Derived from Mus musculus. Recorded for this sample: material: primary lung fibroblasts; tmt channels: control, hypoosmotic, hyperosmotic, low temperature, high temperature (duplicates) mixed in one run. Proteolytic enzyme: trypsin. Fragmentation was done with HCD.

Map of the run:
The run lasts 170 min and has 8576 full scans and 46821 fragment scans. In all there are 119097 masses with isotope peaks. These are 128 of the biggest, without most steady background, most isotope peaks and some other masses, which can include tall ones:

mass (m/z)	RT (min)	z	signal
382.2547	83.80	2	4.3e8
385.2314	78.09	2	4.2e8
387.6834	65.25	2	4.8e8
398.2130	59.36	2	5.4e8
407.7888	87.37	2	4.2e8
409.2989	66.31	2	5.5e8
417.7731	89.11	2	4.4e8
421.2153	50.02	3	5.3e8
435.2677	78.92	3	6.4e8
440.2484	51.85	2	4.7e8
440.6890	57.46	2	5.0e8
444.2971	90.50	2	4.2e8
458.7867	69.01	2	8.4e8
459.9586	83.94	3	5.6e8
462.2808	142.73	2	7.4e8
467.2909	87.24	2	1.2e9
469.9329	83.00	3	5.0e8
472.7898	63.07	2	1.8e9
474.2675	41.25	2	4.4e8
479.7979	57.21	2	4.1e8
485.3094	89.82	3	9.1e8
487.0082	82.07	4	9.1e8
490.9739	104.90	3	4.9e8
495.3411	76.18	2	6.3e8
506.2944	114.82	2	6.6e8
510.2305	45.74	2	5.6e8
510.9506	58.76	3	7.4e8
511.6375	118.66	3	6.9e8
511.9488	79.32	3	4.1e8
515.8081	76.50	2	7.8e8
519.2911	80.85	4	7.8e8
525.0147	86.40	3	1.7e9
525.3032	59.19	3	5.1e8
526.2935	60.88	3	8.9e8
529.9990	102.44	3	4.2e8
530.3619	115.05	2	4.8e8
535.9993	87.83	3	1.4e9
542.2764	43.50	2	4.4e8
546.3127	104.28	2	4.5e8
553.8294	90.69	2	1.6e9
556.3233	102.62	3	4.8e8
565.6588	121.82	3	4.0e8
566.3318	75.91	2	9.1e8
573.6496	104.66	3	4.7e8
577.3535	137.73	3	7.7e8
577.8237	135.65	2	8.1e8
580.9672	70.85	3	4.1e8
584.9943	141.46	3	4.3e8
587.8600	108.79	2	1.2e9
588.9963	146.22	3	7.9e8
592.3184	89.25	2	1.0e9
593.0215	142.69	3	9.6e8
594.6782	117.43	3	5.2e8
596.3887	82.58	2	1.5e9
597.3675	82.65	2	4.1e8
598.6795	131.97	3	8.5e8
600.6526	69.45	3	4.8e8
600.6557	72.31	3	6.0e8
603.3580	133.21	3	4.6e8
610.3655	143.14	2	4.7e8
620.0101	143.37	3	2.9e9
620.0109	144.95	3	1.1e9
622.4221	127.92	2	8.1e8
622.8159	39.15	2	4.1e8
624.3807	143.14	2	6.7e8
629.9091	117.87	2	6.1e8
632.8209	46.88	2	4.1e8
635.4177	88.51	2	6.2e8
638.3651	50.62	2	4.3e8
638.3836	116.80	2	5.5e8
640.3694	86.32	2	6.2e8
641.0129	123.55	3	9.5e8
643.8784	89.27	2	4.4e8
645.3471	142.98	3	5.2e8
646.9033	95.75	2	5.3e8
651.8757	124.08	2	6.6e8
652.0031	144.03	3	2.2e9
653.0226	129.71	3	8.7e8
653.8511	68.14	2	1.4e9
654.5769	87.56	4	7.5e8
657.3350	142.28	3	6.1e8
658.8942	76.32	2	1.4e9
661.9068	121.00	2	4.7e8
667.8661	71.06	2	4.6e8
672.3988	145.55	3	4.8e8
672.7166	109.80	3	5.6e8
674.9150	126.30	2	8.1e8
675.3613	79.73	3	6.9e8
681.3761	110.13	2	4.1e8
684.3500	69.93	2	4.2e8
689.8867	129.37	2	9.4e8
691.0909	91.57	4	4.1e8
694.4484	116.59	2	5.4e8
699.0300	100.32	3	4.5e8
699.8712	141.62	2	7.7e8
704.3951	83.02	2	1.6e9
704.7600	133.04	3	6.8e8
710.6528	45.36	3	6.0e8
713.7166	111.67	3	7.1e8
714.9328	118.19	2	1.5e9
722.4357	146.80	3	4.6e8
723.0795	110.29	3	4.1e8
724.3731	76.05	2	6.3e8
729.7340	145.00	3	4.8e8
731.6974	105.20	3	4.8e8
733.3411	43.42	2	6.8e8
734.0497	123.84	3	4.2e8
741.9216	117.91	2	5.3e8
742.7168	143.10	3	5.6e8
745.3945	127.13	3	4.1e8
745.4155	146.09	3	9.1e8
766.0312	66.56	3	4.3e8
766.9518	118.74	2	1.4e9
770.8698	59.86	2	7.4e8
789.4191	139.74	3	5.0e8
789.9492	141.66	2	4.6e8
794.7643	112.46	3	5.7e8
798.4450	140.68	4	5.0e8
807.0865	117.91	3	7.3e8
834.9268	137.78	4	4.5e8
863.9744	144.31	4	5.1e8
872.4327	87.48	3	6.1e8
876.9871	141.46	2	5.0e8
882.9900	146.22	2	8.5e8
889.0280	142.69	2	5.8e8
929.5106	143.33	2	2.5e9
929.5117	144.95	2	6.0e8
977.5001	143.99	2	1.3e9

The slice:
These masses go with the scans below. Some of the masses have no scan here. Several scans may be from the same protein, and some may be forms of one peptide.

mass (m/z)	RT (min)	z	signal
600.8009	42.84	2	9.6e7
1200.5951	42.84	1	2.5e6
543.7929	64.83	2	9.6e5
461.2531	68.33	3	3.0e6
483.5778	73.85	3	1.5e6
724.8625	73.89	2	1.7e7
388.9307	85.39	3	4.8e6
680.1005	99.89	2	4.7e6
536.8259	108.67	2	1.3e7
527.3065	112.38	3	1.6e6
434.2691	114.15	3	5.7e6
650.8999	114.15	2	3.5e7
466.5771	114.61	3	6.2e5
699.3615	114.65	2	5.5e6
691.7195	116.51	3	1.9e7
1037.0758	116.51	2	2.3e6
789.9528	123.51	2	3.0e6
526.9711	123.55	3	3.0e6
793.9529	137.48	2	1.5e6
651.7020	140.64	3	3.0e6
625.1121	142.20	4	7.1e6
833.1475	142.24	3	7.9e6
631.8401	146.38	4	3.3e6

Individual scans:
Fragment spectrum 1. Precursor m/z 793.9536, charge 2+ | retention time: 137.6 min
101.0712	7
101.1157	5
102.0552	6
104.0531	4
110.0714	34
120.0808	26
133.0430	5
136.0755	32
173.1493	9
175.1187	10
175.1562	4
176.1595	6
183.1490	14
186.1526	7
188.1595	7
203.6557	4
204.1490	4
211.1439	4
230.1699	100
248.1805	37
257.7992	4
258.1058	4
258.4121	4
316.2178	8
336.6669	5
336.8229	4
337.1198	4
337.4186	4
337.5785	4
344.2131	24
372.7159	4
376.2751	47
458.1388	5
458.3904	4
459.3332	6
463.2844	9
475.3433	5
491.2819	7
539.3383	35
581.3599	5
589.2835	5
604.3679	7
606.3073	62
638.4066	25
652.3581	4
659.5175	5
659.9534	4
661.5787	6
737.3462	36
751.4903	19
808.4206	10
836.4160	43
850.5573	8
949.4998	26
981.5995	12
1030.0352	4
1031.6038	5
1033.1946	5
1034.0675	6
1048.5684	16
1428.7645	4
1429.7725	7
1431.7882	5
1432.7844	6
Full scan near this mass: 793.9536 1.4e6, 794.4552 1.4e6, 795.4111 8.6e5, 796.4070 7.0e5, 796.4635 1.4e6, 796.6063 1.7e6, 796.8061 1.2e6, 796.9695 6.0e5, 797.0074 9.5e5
Peak annotations:
  230.1699 cleaved tag
  606.3073 b3+
  376.2751 y1+
  836.4160 b5+
  737.3462 b4+
  539.3383 y2+
  136.0755 imm(Y)
  949.4998 b6+
  120.0808 imm(F)
  638.4066 y3+
  344.2131 b1+
  751.4903 y4+
  1048.5684 b7+
  981.5995 y6+
  808.4206 a5+
  463.2844 a2+
  850.5573 y5+
  316.2178 a1+
  491.2819 b2+
  589.2835 b3-NH3+
  104.0531 imm(M)
Likeliest peptide: (tmt)-NFDMVIVYK(tmt), 99%
From: FACT complex subunit SPT16 (Supt16h, Q920B9)

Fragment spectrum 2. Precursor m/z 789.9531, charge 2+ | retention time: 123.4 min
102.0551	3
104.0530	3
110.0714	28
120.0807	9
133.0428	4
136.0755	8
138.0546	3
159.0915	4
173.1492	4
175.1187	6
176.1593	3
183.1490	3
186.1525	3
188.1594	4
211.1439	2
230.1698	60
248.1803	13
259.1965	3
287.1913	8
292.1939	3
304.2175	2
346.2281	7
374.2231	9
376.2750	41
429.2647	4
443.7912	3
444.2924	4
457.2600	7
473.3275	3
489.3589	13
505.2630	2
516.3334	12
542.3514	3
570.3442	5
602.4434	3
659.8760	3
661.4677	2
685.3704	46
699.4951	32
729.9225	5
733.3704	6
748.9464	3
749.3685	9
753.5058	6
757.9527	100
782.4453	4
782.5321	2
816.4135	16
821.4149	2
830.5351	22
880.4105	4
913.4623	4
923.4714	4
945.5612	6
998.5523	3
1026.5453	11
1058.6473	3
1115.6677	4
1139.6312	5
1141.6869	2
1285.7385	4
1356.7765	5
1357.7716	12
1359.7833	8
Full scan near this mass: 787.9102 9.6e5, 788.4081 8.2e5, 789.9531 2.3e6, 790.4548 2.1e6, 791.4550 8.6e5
Peak annotations:
  757.9527 prec-CH4SO++
  230.1698 cleaved tag
  685.3704 b5-CH4SO+
  376.2750 y1+
  699.4951 y4+
  830.5351 y5+
  816.4135 b6-CH4SO+
  489.3589 y2+
  1026.5453 b8-CH4SO+
  749.3685 b5+
  374.2231 b2+
  287.1913 b1+
  346.2281 a2+
  457.2600 b3-CH4SO+
  945.5612 y6+
  1139.6312 b9-CH4SO+
  570.3442 b4-CH4SO+
  880.4105 b6+
  913.4623 b7-CH4SO+
  259.1965 a1+
  1058.6473 y7+
  104.0530 imm(M)
  602.4434 y3+
  1141.6869 y8-CH4SO+
Likeliest peptide: (tmt)-GSM(ox)IDMPLLK(tmt), 99%
From: Citramalyl-CoA lyase, mitochondrial (Clybl, Q8R4N0)

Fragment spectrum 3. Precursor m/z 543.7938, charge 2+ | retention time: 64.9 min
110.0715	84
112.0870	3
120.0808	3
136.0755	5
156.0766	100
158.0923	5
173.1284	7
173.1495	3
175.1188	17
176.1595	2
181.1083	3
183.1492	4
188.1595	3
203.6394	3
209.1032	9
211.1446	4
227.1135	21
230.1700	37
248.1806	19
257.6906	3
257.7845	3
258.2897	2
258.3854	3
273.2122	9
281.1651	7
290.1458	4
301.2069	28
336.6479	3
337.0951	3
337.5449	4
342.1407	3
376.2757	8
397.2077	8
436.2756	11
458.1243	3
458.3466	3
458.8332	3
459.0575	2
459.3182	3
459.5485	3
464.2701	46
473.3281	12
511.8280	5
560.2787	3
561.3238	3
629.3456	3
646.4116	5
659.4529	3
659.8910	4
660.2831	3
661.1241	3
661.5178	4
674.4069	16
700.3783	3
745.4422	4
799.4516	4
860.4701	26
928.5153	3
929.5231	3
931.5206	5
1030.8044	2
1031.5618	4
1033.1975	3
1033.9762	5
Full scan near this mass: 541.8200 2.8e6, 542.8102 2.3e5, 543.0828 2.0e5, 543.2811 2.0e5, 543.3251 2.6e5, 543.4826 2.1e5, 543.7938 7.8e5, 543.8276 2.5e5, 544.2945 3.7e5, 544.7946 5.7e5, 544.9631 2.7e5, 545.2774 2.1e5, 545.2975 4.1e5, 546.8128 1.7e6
Peak annotations:
  156.0766 y1+
  110.0715 imm(H)
  464.2701 b2+
  230.1700 cleaved tag
  301.2069 b1+
  860.4701 b6+
  227.1135 y2+
  674.4069 b4+
  436.2756 a2+
  209.1032 y2-H2O+
  273.2122 a1+
  397.2077 internal PLAD
  646.4116 a4+
  136.0755 imm(Y)
  745.4422 b5+
  211.1446 internal PL
  183.1492 internal PL-CO
  342.1407 y3+
  561.3238 b3+
Likeliest peptide: (tmt)-AYPLADAH, 99%
From: NHP2-like protein 1 (Snu13, Q9D0T1)

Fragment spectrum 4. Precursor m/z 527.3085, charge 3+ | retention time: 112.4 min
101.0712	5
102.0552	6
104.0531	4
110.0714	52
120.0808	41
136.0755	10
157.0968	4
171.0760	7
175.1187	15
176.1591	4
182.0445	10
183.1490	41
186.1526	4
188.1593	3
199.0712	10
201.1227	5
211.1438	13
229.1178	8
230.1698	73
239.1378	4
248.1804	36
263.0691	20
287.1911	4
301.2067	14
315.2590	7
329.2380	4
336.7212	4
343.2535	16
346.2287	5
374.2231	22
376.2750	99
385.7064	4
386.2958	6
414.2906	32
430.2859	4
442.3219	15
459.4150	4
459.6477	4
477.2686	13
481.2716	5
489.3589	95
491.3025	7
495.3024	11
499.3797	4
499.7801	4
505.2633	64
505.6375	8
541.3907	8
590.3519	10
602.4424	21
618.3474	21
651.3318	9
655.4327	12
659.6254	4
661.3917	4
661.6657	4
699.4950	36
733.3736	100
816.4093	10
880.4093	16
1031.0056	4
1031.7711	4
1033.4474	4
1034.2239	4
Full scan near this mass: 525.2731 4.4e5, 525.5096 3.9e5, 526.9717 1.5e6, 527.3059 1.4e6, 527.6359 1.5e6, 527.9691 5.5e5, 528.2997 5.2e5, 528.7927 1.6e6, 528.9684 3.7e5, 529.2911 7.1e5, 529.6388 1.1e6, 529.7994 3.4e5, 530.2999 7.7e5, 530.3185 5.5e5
Peak annotations:
  733.3736 b5+
  376.2750 y1+
  489.3589 y2+
  230.1698 cleaved tag
  505.2633 b3+
  183.1490 internal PL-CO
  699.4950 y4+
  374.2231 b2+
  618.3474 b4+
  602.4424 y3+
  263.0691 internal DM(ox)
  880.4093 b6+
  211.1438 internal PL
  477.2686 a3+
  590.3519 a4+
  816.4093 b6-CH4SO+
  505.6375 prec-CH4SO+++
  229.1178 internal ID
  346.2287 a2+
  201.1227 internal ID-CO
  104.0531 imm(M)
  287.1911 b1+
Likeliest peptide: (tmt)-GSMIDM(ox)PLLK(tmt) isolated at M+1, 90%
From: Citramalyl-CoA lyase, mitochondrial (Clybl, Q8R4N0)

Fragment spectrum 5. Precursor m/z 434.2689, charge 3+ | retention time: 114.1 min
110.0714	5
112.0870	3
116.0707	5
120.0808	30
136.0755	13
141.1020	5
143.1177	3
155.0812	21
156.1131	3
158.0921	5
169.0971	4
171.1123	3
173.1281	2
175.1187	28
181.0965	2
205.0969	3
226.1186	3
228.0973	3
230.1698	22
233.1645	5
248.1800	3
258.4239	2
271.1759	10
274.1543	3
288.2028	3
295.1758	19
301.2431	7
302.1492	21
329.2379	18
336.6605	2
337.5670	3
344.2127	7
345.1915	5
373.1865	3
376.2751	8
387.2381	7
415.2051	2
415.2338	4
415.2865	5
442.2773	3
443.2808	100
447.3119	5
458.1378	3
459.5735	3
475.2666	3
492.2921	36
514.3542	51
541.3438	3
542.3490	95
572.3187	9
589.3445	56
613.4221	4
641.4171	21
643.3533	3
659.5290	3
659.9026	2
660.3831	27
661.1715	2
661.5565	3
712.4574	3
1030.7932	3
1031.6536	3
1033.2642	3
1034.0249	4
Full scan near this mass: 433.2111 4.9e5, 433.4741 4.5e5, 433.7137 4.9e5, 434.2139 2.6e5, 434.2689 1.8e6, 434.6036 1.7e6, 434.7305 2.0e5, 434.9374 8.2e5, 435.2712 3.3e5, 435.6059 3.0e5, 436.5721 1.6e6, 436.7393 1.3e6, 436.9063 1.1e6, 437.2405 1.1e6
Peak annotations:
  443.2808 b2+
  542.3490 b3+
  589.3445 y5+
  514.3542 a3+
  492.2921 y4+
  120.0808 imm(F)
  175.1187 y1+
  660.3831 y6+
  230.1698 cleaved tag
  302.1492 internal PGF
  641.4171 b4+
  155.0812 internal PG
  295.1758 y5++
  329.2379 b1+
  271.1759 y2-NH3+
  572.3187 y5-NH3+
  301.2431 a1+
  415.2865 a2+
  158.0921 y1-NH3+
  141.1020 internal AP-CO
  415.2338 internal PGFI
  613.4221 a4+
  169.0971 internal AP
  712.4574 b5+
  643.3533 y6-NH3+
  143.1177 internal VA-CO
  288.2028 y2+
  171.1123 internal VA
  226.1186 internal APG
  205.0969 internal GF
  475.2666 y4-NH3+
  112.0870 imm(R-NH3)
  373.1865 internal APGF
Likeliest peptide: (tmt)-VNVVAPGFIR, 99%
From: 3-oxoacyl-[acyl-carrier-protein] reductase (Cbr4, Q91VT4)

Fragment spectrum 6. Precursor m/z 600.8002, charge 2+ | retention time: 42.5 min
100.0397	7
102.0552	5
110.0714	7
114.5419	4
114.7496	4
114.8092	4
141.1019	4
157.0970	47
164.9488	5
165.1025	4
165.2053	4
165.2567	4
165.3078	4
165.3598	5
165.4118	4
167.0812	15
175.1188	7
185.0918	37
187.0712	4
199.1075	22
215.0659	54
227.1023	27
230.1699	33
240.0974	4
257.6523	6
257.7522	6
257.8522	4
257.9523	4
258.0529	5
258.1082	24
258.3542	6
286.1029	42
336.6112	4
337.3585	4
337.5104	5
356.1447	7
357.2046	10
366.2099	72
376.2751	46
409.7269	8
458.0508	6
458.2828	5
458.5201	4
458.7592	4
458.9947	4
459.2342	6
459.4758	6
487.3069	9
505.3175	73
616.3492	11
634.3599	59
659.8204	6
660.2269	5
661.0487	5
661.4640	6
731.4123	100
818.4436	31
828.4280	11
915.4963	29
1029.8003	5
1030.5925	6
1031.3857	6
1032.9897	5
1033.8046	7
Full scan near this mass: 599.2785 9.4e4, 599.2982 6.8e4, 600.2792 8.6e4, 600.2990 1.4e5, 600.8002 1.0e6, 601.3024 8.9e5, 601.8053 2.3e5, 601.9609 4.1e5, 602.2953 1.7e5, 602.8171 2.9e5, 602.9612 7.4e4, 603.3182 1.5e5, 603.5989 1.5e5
Peak annotations:
  731.4123 y4+
  505.3175 y2+
  366.2099 y4++
  634.3599 y3+
  215.0659 b2+
  157.0970 internal PS-CO
  376.2751 y1+
  286.1029 b3+
  185.0918 internal PS
  230.1699 cleaved tag
  818.4436 y5+
  915.4963 y6+
  227.1023 internal PE
  258.1082 a3+
  199.1075 internal PE-CO
  167.0812 internal PS-H2O
  616.3492 y3-H2O+
  357.2046 y4-H2O++
  487.3069 y2-H2O+
  409.7269 y5++
  100.0397 b1+
  356.1447 internal PEE
  102.0552 imm(E)
  187.0712 a2+
Likeliest peptide: (ac)-GDAPSPEEK(tmt), 99%
From: Tyrosine--tRNA ligase, cytoplasmic (Yars1, Q91WQ3)

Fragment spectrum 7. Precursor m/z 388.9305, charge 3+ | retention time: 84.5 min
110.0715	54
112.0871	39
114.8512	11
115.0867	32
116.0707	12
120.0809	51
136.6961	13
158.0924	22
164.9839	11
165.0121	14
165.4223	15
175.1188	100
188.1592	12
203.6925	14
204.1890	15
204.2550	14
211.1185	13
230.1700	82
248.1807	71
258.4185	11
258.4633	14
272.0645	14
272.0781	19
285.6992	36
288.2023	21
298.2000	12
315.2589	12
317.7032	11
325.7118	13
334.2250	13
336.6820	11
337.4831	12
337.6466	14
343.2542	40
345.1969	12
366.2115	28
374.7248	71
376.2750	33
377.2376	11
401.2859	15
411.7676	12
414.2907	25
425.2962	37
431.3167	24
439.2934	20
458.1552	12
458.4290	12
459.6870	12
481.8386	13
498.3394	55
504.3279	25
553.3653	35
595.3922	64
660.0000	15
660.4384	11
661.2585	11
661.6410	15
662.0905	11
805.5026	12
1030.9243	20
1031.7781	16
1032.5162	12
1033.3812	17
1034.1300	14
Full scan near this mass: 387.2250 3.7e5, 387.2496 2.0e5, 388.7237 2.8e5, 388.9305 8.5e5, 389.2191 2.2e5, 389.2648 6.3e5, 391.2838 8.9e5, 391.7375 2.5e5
Peak annotations:
  175.1188 y1+
  230.1700 cleaved tag
  595.3922 y5+
  498.3394 y4+
  343.2542 b1+
  112.0871 imm(R-NH3)
  285.6992 b3++
  553.3653 b3-NH3+
  414.2907 b2+
  158.0924 y1-NH3+
  288.2023 y2+
  439.2934 b6++
  401.2859 y3+
  325.7118 b4-NH3++
  334.2250 b4++
  298.2000 y5++
  315.2589 a1+
  805.5026 y7-NH3+
  411.7676 y7++
Likeliest peptide: (tmt)-LARPPLLR, 99%
From: Decapping and exoribonuclease protein (Dxo, O70348)

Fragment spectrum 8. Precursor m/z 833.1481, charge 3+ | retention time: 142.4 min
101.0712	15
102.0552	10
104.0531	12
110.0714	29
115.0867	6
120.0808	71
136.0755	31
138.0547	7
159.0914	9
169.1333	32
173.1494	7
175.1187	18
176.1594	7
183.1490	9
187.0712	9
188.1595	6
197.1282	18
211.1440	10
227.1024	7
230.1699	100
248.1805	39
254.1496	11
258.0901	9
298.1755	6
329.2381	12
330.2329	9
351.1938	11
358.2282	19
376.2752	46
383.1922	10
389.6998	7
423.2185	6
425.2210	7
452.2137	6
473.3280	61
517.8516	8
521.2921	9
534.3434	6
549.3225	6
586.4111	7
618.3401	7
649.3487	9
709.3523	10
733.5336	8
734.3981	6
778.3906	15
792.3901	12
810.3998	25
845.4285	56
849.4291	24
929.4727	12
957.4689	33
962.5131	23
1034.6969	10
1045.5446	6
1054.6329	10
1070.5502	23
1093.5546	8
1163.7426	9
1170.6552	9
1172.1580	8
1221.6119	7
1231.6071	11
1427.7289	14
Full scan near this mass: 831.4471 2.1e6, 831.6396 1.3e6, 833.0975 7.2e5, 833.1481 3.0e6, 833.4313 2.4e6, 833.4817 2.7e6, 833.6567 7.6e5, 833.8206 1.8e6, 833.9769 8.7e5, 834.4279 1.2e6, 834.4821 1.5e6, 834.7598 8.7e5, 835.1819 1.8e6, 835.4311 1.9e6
Peak annotations:
  230.1699 cleaved tag
  376.2752 y1+
  136.0755 imm(Y)
  849.4291 b5+
  962.5131 b6+
  358.2282 b1+
  778.3906 b4+
  101.0712 imm(Q)
  104.0531 imm(M)
  1034.6969 y5+
  102.0552 imm(E)
  521.2921 b2+
  330.2329 a1+
  649.3487 b3+
  1163.7426 y6+
  517.8516 y5++
  1093.5546 b7+
  733.5336 y2+
  1221.6119 b8+
Likeliest peptide: (tmt)-QYQEALMQLESTLK(tmt)K(tmt), 99%
From: Cytochrome P450 20A1 (Cyp20a1, Q8BKE6)

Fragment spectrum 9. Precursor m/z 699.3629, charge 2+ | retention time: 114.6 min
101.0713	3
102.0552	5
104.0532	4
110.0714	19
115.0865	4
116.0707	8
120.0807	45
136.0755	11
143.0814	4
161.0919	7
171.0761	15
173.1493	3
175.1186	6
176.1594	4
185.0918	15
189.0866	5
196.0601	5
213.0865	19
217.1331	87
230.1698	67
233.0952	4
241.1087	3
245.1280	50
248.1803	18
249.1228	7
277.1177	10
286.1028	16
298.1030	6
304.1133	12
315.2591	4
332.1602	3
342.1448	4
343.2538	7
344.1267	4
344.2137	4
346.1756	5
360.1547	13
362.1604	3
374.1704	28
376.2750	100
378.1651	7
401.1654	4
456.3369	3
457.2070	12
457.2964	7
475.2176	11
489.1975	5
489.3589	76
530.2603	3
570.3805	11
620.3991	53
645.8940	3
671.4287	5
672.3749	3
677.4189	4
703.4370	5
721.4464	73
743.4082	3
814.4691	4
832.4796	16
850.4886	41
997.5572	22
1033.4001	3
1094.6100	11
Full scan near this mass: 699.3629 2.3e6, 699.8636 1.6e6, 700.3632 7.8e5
Peak annotations:
  376.2750 y1+
  217.1331 internal PF-CO
  489.3589 y2+
  721.4464 y4+
  230.1698 cleaved tag
  620.3991 y3+
  245.1280 internal PF
  120.0807 imm(F)
  850.4886 y5+
  374.1704 internal PFE
  997.5572 y6+
  213.0865 internal DP
  286.1028 b3-H2O+
  832.4796 y5-H2O+
  171.0761 b2-H2O+
  185.0918 internal DP-CO
  360.1547 internal DPF
  304.1133 b3+
  1094.6100 y7+
  475.2176 internal PFET
  277.1177 internal FE
  378.1651 internal FET
  249.1228 internal FE-CO
  161.0919 a2+
  102.0552 imm(E)
  189.0866 b2+
  703.4370 y4-H2O+
  489.1975 internal DPFE
  401.1654 b4+
  104.0532 imm(M)
  233.0952 internal TM
Likeliest peptide: TSDPFETMLK(tmt), 99%
From: Cytochrome P450 20A1 (Cyp20a1, Q8BKE6)

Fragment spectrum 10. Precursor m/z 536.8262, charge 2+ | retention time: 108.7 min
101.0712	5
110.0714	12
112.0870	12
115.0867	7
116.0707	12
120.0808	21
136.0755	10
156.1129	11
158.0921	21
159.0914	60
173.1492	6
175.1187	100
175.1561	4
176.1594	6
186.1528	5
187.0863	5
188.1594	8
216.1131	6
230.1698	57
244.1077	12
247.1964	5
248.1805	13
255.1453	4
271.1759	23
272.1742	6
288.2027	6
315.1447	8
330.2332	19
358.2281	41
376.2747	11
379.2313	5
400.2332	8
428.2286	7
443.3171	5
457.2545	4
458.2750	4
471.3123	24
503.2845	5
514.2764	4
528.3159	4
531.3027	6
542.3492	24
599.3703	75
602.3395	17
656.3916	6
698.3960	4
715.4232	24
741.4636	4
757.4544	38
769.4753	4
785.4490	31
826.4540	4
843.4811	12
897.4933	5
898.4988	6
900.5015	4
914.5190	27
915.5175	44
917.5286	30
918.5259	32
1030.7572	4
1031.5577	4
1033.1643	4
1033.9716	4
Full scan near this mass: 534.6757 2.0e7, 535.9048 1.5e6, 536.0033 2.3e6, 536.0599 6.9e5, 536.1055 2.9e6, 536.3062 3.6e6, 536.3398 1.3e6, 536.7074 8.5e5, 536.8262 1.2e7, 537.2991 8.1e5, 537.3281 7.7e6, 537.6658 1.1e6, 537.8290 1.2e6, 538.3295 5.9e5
Peak annotations:
  175.1187 y1+
  599.3703 b4+
  159.0914 imm(W)
  230.1698 cleaved tag
  358.2281 b1+
  757.4544 a5+
  785.4490 b5+
  715.4232 y6+
  471.3123 b2+
  542.3492 b3+
  271.1759 y2-NH3+
  158.0921 y1-NH3+
  330.2332 a1+
  602.3395 y5+
  244.1077 internal GW
  112.0870 imm(R-NH3)
  315.1447 internal AGW
  428.2286 internal LAGW
  531.3027 y4+
  288.2027 y2+
  216.1131 internal GW-CO
  443.3171 a2+
  101.0712 imm(Q)
  457.2545 y3-NH3+
  528.3159 prec-NH3++
  698.3960 y6-NH3+
  514.2764 y4-NH3+
Likeliest peptide: (tmt)-QLAGWLR, 99%
From: Family with sequence similarity 98, member C (Fam98c, E9PYD1)

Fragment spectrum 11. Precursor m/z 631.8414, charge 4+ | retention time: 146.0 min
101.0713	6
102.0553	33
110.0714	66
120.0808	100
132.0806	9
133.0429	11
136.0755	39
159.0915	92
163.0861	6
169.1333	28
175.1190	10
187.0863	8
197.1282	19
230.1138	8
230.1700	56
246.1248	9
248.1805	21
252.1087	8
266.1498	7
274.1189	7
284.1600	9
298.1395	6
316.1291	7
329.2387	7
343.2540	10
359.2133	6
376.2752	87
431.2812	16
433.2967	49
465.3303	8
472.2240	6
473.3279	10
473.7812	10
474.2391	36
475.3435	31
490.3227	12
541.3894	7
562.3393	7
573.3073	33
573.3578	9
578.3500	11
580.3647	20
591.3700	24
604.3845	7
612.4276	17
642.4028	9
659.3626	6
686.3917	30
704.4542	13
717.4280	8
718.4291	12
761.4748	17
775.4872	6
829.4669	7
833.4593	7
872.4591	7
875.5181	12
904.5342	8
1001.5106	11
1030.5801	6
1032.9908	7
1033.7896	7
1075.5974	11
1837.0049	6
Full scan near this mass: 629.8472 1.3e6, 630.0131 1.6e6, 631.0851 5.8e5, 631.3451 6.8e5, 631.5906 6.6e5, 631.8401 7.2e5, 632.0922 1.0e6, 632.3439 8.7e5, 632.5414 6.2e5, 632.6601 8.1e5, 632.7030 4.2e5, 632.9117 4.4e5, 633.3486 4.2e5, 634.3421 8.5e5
Peak annotations:
  120.0808 imm(F)
  159.0915 imm(W)
  376.2752 y1+
  230.1700 cleaved tag
  102.0553 imm(E)
  475.3435 y2+
  591.3700 b3+
  761.4748 b5+
  704.4542 b4+
  490.3227 b2+
  718.4291 y4+
  875.5181 b6+
  1075.5974 b8+
  343.2540 b1+
  284.1600 internal PVS
  573.3578 b3-H2O+
  604.3845 y3+
  833.4593 y5+
  266.1498 internal PVS-H2O
Likeliest peptide: (tmt)-IFTLGNAEFPVSWDNEVK(tmt), 99%
From: Actin-histidine N-methyltransferase (Setd3, Q91WC0)
Likely also present: (tmt)-EDVIWELLNHAQEHFGK(tmt)/4 at m/z 631.59, with y2+ 433.2967, b2+ 474.2391, b3+ 573.3073, y3+ 580.3647, b4+ 686.3917, y4+ 717.4280, b6+ 1001.5106

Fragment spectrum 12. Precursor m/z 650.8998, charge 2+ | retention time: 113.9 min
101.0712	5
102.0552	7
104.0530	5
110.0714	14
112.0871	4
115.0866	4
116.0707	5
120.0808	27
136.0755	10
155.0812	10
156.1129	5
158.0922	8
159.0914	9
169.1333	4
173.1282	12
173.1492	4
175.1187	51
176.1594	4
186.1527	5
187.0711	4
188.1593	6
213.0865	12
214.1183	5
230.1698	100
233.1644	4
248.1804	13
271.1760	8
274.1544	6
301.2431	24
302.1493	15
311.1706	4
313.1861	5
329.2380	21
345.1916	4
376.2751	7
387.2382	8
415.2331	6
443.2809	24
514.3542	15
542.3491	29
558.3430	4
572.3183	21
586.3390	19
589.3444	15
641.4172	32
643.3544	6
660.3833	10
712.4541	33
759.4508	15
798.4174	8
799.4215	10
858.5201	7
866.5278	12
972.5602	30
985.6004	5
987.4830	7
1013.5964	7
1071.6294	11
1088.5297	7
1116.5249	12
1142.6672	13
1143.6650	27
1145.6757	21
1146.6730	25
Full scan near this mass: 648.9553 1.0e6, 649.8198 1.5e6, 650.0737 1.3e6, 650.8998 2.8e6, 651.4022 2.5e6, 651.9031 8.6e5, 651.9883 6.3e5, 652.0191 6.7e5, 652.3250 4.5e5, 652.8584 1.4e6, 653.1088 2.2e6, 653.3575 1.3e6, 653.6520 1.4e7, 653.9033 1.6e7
Same neutral mass as scan 5, at another charge and at about the same time. Shared peaks include that scan's b1+, b2+, b3+, b4+, b5+, y1+, y5+ and y6+.
Peak annotations:
  230.1698 cleaved tag
  175.1187 y1+
  712.4541 b5+
  641.4172 b4+
  972.5602 y9+
  542.3491 b3+
  120.0808 imm(F)
  443.2809 b2+
  301.2431 a1+
  329.2380 b1+
  572.3183 y5-NH3+
  759.4508 y7+
  589.3444 y5+
  302.1493 internal PGF
  514.3542 a3+
  866.5278 b7+
  155.0812 internal PG
  660.3833 y6+
  158.0922 y1-NH3+
  271.1760 y2-NH3+
  1013.5964 b8+
  858.5201 y8+
  415.2331 internal PGFI
  643.3544 y6-NH3+
  214.1183 internal NV
  313.1861 internal NVV
  985.6004 a8+
  112.0871 imm(R-NH3)
Likeliest peptide: (tmt)-VNVVAPGFIR, 99%
From: 3-oxoacyl-[acyl-carrier-protein] reductase (Cbr4, Q91VT4)

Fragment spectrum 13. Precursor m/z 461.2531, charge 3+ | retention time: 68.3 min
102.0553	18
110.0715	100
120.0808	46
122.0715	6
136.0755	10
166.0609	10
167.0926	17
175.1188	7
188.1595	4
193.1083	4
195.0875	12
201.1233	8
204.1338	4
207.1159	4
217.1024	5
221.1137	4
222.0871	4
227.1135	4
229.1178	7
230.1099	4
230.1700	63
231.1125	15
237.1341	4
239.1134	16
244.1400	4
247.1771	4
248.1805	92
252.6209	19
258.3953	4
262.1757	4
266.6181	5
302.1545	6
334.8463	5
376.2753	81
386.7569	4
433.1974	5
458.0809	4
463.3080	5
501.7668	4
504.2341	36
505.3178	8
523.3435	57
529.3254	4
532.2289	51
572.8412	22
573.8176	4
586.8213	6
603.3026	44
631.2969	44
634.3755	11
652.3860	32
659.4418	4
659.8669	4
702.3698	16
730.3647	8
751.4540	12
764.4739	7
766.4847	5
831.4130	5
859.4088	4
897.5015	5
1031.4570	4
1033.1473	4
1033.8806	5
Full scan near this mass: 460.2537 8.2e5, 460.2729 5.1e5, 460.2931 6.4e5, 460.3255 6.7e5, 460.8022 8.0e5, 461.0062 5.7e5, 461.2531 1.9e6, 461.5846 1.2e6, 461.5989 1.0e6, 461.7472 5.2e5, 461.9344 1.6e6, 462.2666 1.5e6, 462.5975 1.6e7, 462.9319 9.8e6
Peak annotations:
  376.2753 y1+
  230.1700 cleaved tag
  523.3435 y2+
  532.2289 b5+
  120.0808 imm(F)
  603.3026 a6+
  631.2969 b6+
  504.2341 a5+
  652.3860 y3+
  102.0553 imm(E)
  702.3698 a7+
  751.4540 y4+
  634.3755 y3-H2O+
  730.3647 b7+
  266.6181 b5++
  831.4130 a8+
  859.4088 b8+
  262.1757 y2++
  227.1135 b2-NH3+
  244.1400 b2+
Likeliest peptide: SRGC(cam)AVVEFK(tmt), 99%
From: Heterogeneous nuclear ribonucleoprotein M (Hnrnpm, Q9D0E1)

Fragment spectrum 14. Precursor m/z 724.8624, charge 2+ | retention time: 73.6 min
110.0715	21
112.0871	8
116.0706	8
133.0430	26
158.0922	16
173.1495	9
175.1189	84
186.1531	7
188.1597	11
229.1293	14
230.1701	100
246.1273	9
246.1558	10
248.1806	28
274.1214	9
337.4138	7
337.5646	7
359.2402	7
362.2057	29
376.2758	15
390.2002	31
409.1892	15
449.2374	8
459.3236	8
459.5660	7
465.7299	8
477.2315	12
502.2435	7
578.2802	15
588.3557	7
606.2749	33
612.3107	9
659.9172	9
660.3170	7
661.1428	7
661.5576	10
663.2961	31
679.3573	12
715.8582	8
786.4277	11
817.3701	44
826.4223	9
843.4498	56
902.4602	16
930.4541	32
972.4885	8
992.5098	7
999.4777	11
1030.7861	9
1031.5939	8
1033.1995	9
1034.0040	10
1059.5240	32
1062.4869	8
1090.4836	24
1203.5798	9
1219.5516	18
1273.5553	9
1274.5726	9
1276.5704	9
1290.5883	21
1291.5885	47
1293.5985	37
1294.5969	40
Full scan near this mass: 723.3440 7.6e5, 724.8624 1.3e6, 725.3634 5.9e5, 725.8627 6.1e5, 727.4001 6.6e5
Peak annotations:
  230.1701 cleaved tag
  175.1189 y1+
  843.4498 y8+
  817.3701 b6+
  606.2749 b3+
  930.4541 b7+
  1059.5240 y10+
  390.2002 b1+
  663.2961 b4+
  362.2057 a1+
  133.0430 imm(C(cam))
  1090.4836 b8+
  902.4602 a7+
  158.0922 y1-NH3+
  578.2802 a3+
  229.1293 y2-NH3+
  477.2315 b2+
  786.4277 y7+
  246.1558 y2+
  246.1273 internal LC(cam)-CO
  274.1214 internal LC(cam)
  826.4223 y8-NH3+
  112.0871 imm(R-NH3)
  1062.4869 a8+
  715.8582 prec-H2O++
  972.4885 y9+
  449.2374 a2+
  359.2402 y3+
  502.2435 y4-NH3+
Likeliest peptide: (tmt)-C(cam)SEGPGLC(cam)LAR, 99%
From: Deaminated glutathione amidase (Nit1, Q8VDK1)

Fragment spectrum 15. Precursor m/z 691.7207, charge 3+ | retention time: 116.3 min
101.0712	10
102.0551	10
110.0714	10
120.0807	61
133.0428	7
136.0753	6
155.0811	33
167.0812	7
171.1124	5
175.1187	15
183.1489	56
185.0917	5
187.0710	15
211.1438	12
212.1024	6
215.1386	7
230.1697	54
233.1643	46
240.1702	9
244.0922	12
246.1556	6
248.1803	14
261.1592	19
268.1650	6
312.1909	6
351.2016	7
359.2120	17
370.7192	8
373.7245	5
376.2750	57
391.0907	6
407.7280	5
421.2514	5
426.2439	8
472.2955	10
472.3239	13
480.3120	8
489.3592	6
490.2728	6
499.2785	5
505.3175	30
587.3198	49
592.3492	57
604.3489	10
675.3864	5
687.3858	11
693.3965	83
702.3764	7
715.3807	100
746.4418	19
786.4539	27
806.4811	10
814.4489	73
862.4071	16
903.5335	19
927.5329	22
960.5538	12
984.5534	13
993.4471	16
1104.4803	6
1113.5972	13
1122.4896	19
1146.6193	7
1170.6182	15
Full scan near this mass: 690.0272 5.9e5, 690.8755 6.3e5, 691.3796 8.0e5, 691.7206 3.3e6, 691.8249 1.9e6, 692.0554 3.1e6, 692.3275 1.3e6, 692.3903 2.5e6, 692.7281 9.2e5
Peak annotations:
  715.3807 b4+
  693.3965 y4+
  814.4489 b5+
  376.2750 y1+
  592.3492 y3+
  183.1489 internal PI-CO
  230.1697 cleaved tag
  587.3198 b3+
  155.0811 internal GP
  505.3175 y2+
  786.4539 a5+
  927.5329 b6+
  903.5335 y6+
  359.2120 b1+
  1170.6182 b9+
  187.0710 internal GE
  984.5534 b7+
  1113.5972 b8+
  244.0922 internal DQ
  211.1438 internal PI
  960.5538 y7+
  687.3858 a4+
  806.4811 y5+
  472.2955 b2+
  101.0712 imm(Q)
  102.0551 imm(E)
  215.1386 internal IT
  1146.6193 y9+
  312.1909 internal PIT
  268.1650 internal GPI
  675.3864 y4-H2O+
  171.1124 internal LG
Likeliest peptide: (tmt)-EIDQVLGEGPITSEK(tmt), 99%
From: Cytochrome P450 20A1 (Cyp20a1, Q8BKE6)

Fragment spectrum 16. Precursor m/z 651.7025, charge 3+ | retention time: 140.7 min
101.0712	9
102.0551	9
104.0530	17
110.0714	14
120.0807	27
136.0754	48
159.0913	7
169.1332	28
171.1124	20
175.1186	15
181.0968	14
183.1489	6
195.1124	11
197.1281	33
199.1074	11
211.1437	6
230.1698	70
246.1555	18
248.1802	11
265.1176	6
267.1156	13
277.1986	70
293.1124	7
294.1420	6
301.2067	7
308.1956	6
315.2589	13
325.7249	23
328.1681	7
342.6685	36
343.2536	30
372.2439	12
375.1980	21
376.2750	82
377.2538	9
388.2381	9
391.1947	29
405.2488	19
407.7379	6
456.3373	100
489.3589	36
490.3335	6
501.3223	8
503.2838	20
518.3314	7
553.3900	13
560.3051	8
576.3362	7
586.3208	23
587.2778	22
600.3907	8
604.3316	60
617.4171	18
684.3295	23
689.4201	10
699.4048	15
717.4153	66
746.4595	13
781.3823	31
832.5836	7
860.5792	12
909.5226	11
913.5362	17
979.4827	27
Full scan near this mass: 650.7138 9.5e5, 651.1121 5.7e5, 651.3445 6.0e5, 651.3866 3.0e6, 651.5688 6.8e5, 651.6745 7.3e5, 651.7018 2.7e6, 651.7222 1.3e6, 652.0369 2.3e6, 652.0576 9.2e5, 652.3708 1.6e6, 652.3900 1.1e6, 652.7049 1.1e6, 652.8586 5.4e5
Peak annotations:
  376.2750 y1+
  230.1698 cleaved tag
  717.4153 b5+
  604.3316 b4+
  136.0754 imm(Y)
  489.3589 y2+
  586.3208 b4-H2O+
  503.2838 b3+
  617.4171 y3+
  104.0530 imm(M)
  913.5362 b7+
  699.4048 b5-H2O+
  746.4595 y4+
  372.2439 b2+
  909.5226 y5+
  689.4201 a5+
  101.0712 imm(Q)
  102.0551 imm(E)
  600.3907 y3-NH3+
  301.2067 b1+
  576.3362 a4+
  328.1681 internal PVM
Likeliest peptide: (tmt)-AAMTIPVMYEQLK(tmt), 99%
From: Telomerase protein component 1 (Tep1, P97499)
Likely also present: (tmt)-ILPPPLIPTPPPDEAR/3 at m/z 651.39, with y1+ 175.1186, y2+ 246.1555, y3+ 375.1980, b2+ 456.3373, b3+ 553.3900, y5+ 587.2778, y6+ 684.3295, y7+ 781.3823, b6+ 860.5792, y9+ 979.4827

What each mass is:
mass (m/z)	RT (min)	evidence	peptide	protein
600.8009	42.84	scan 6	(ac)-GDAPSPEEK(tmt)	Yars1
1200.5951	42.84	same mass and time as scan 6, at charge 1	(ac)-GDAPSPEEK(tmt)	Yars1
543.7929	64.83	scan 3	(tmt)-AYPLADAH	Snu13
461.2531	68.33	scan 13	SRGC(cam)AVVEFK(tmt)	Hnrnpm
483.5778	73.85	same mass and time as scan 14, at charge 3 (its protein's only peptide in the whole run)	(tmt)-C(cam)SEGPGLC(cam)LAR	Nit1 (rests on one peptide)
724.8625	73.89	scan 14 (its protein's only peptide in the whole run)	(tmt)-C(cam)SEGPGLC(cam)LAR	Nit1 (rests on one peptide)
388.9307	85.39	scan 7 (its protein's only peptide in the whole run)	(tmt)-LARPPLLR	Dxo (rests on one peptide)
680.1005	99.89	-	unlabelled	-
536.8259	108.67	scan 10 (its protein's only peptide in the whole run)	(tmt)-QLAGWLR	Fam98c (rests on one peptide)
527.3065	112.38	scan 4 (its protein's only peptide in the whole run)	(tmt)-GSMIDM(ox)PLLK(tmt) isolated at M+1	Clybl (rests on one peptide)
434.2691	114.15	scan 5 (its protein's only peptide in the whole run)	(tmt)-VNVVAPGFIR	Cbr4 (rests on one peptide)
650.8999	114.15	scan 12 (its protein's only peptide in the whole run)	(tmt)-VNVVAPGFIR	Cbr4 (rests on one peptide)
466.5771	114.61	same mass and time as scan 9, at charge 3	TSDPFETMLK(tmt)	Cyp20a1
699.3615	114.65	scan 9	TSDPFETMLK(tmt)	Cyp20a1
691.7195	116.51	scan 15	(tmt)-EIDQVLGEGPITSEK(tmt)	Cyp20a1
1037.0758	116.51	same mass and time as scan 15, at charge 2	(tmt)-EIDQVLGEGPITSEK(tmt)	Cyp20a1
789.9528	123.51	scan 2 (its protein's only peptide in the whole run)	(tmt)-GSM(ox)IDMPLLK(tmt)	Clybl (rests on one peptide)
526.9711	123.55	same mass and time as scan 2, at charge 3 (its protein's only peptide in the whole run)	(tmt)-GSM(ox)IDMPLLK(tmt)	Clybl (rests on one peptide)
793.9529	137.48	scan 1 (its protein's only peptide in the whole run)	(tmt)-NFDMVIVYK(tmt)	Supt16h (rests on one peptide)
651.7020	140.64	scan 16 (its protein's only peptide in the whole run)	(tmt)-AAMTIPVMYEQLK(tmt)	Tep1 (rests on one peptide)
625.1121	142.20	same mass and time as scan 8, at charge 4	(tmt)-QYQEALMQLESTLK(tmt)K(tmt)	Cyp20a1
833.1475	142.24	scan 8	(tmt)-QYQEALMQLESTLK(tmt)K(tmt)	Cyp20a1
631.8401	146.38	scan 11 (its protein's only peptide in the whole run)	(tmt)-IFTLGNAEFPVSWDNEVK(tmt)	Setd3 (rests on one peptide)

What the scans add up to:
- Scans 8, 9 and 15: 3 peptides of Cytochrome P450 20A1 (Cyp20a1, Q8BKE6). These scans cover residues 96-105, 223-237 and 305-319 of its 462 residues.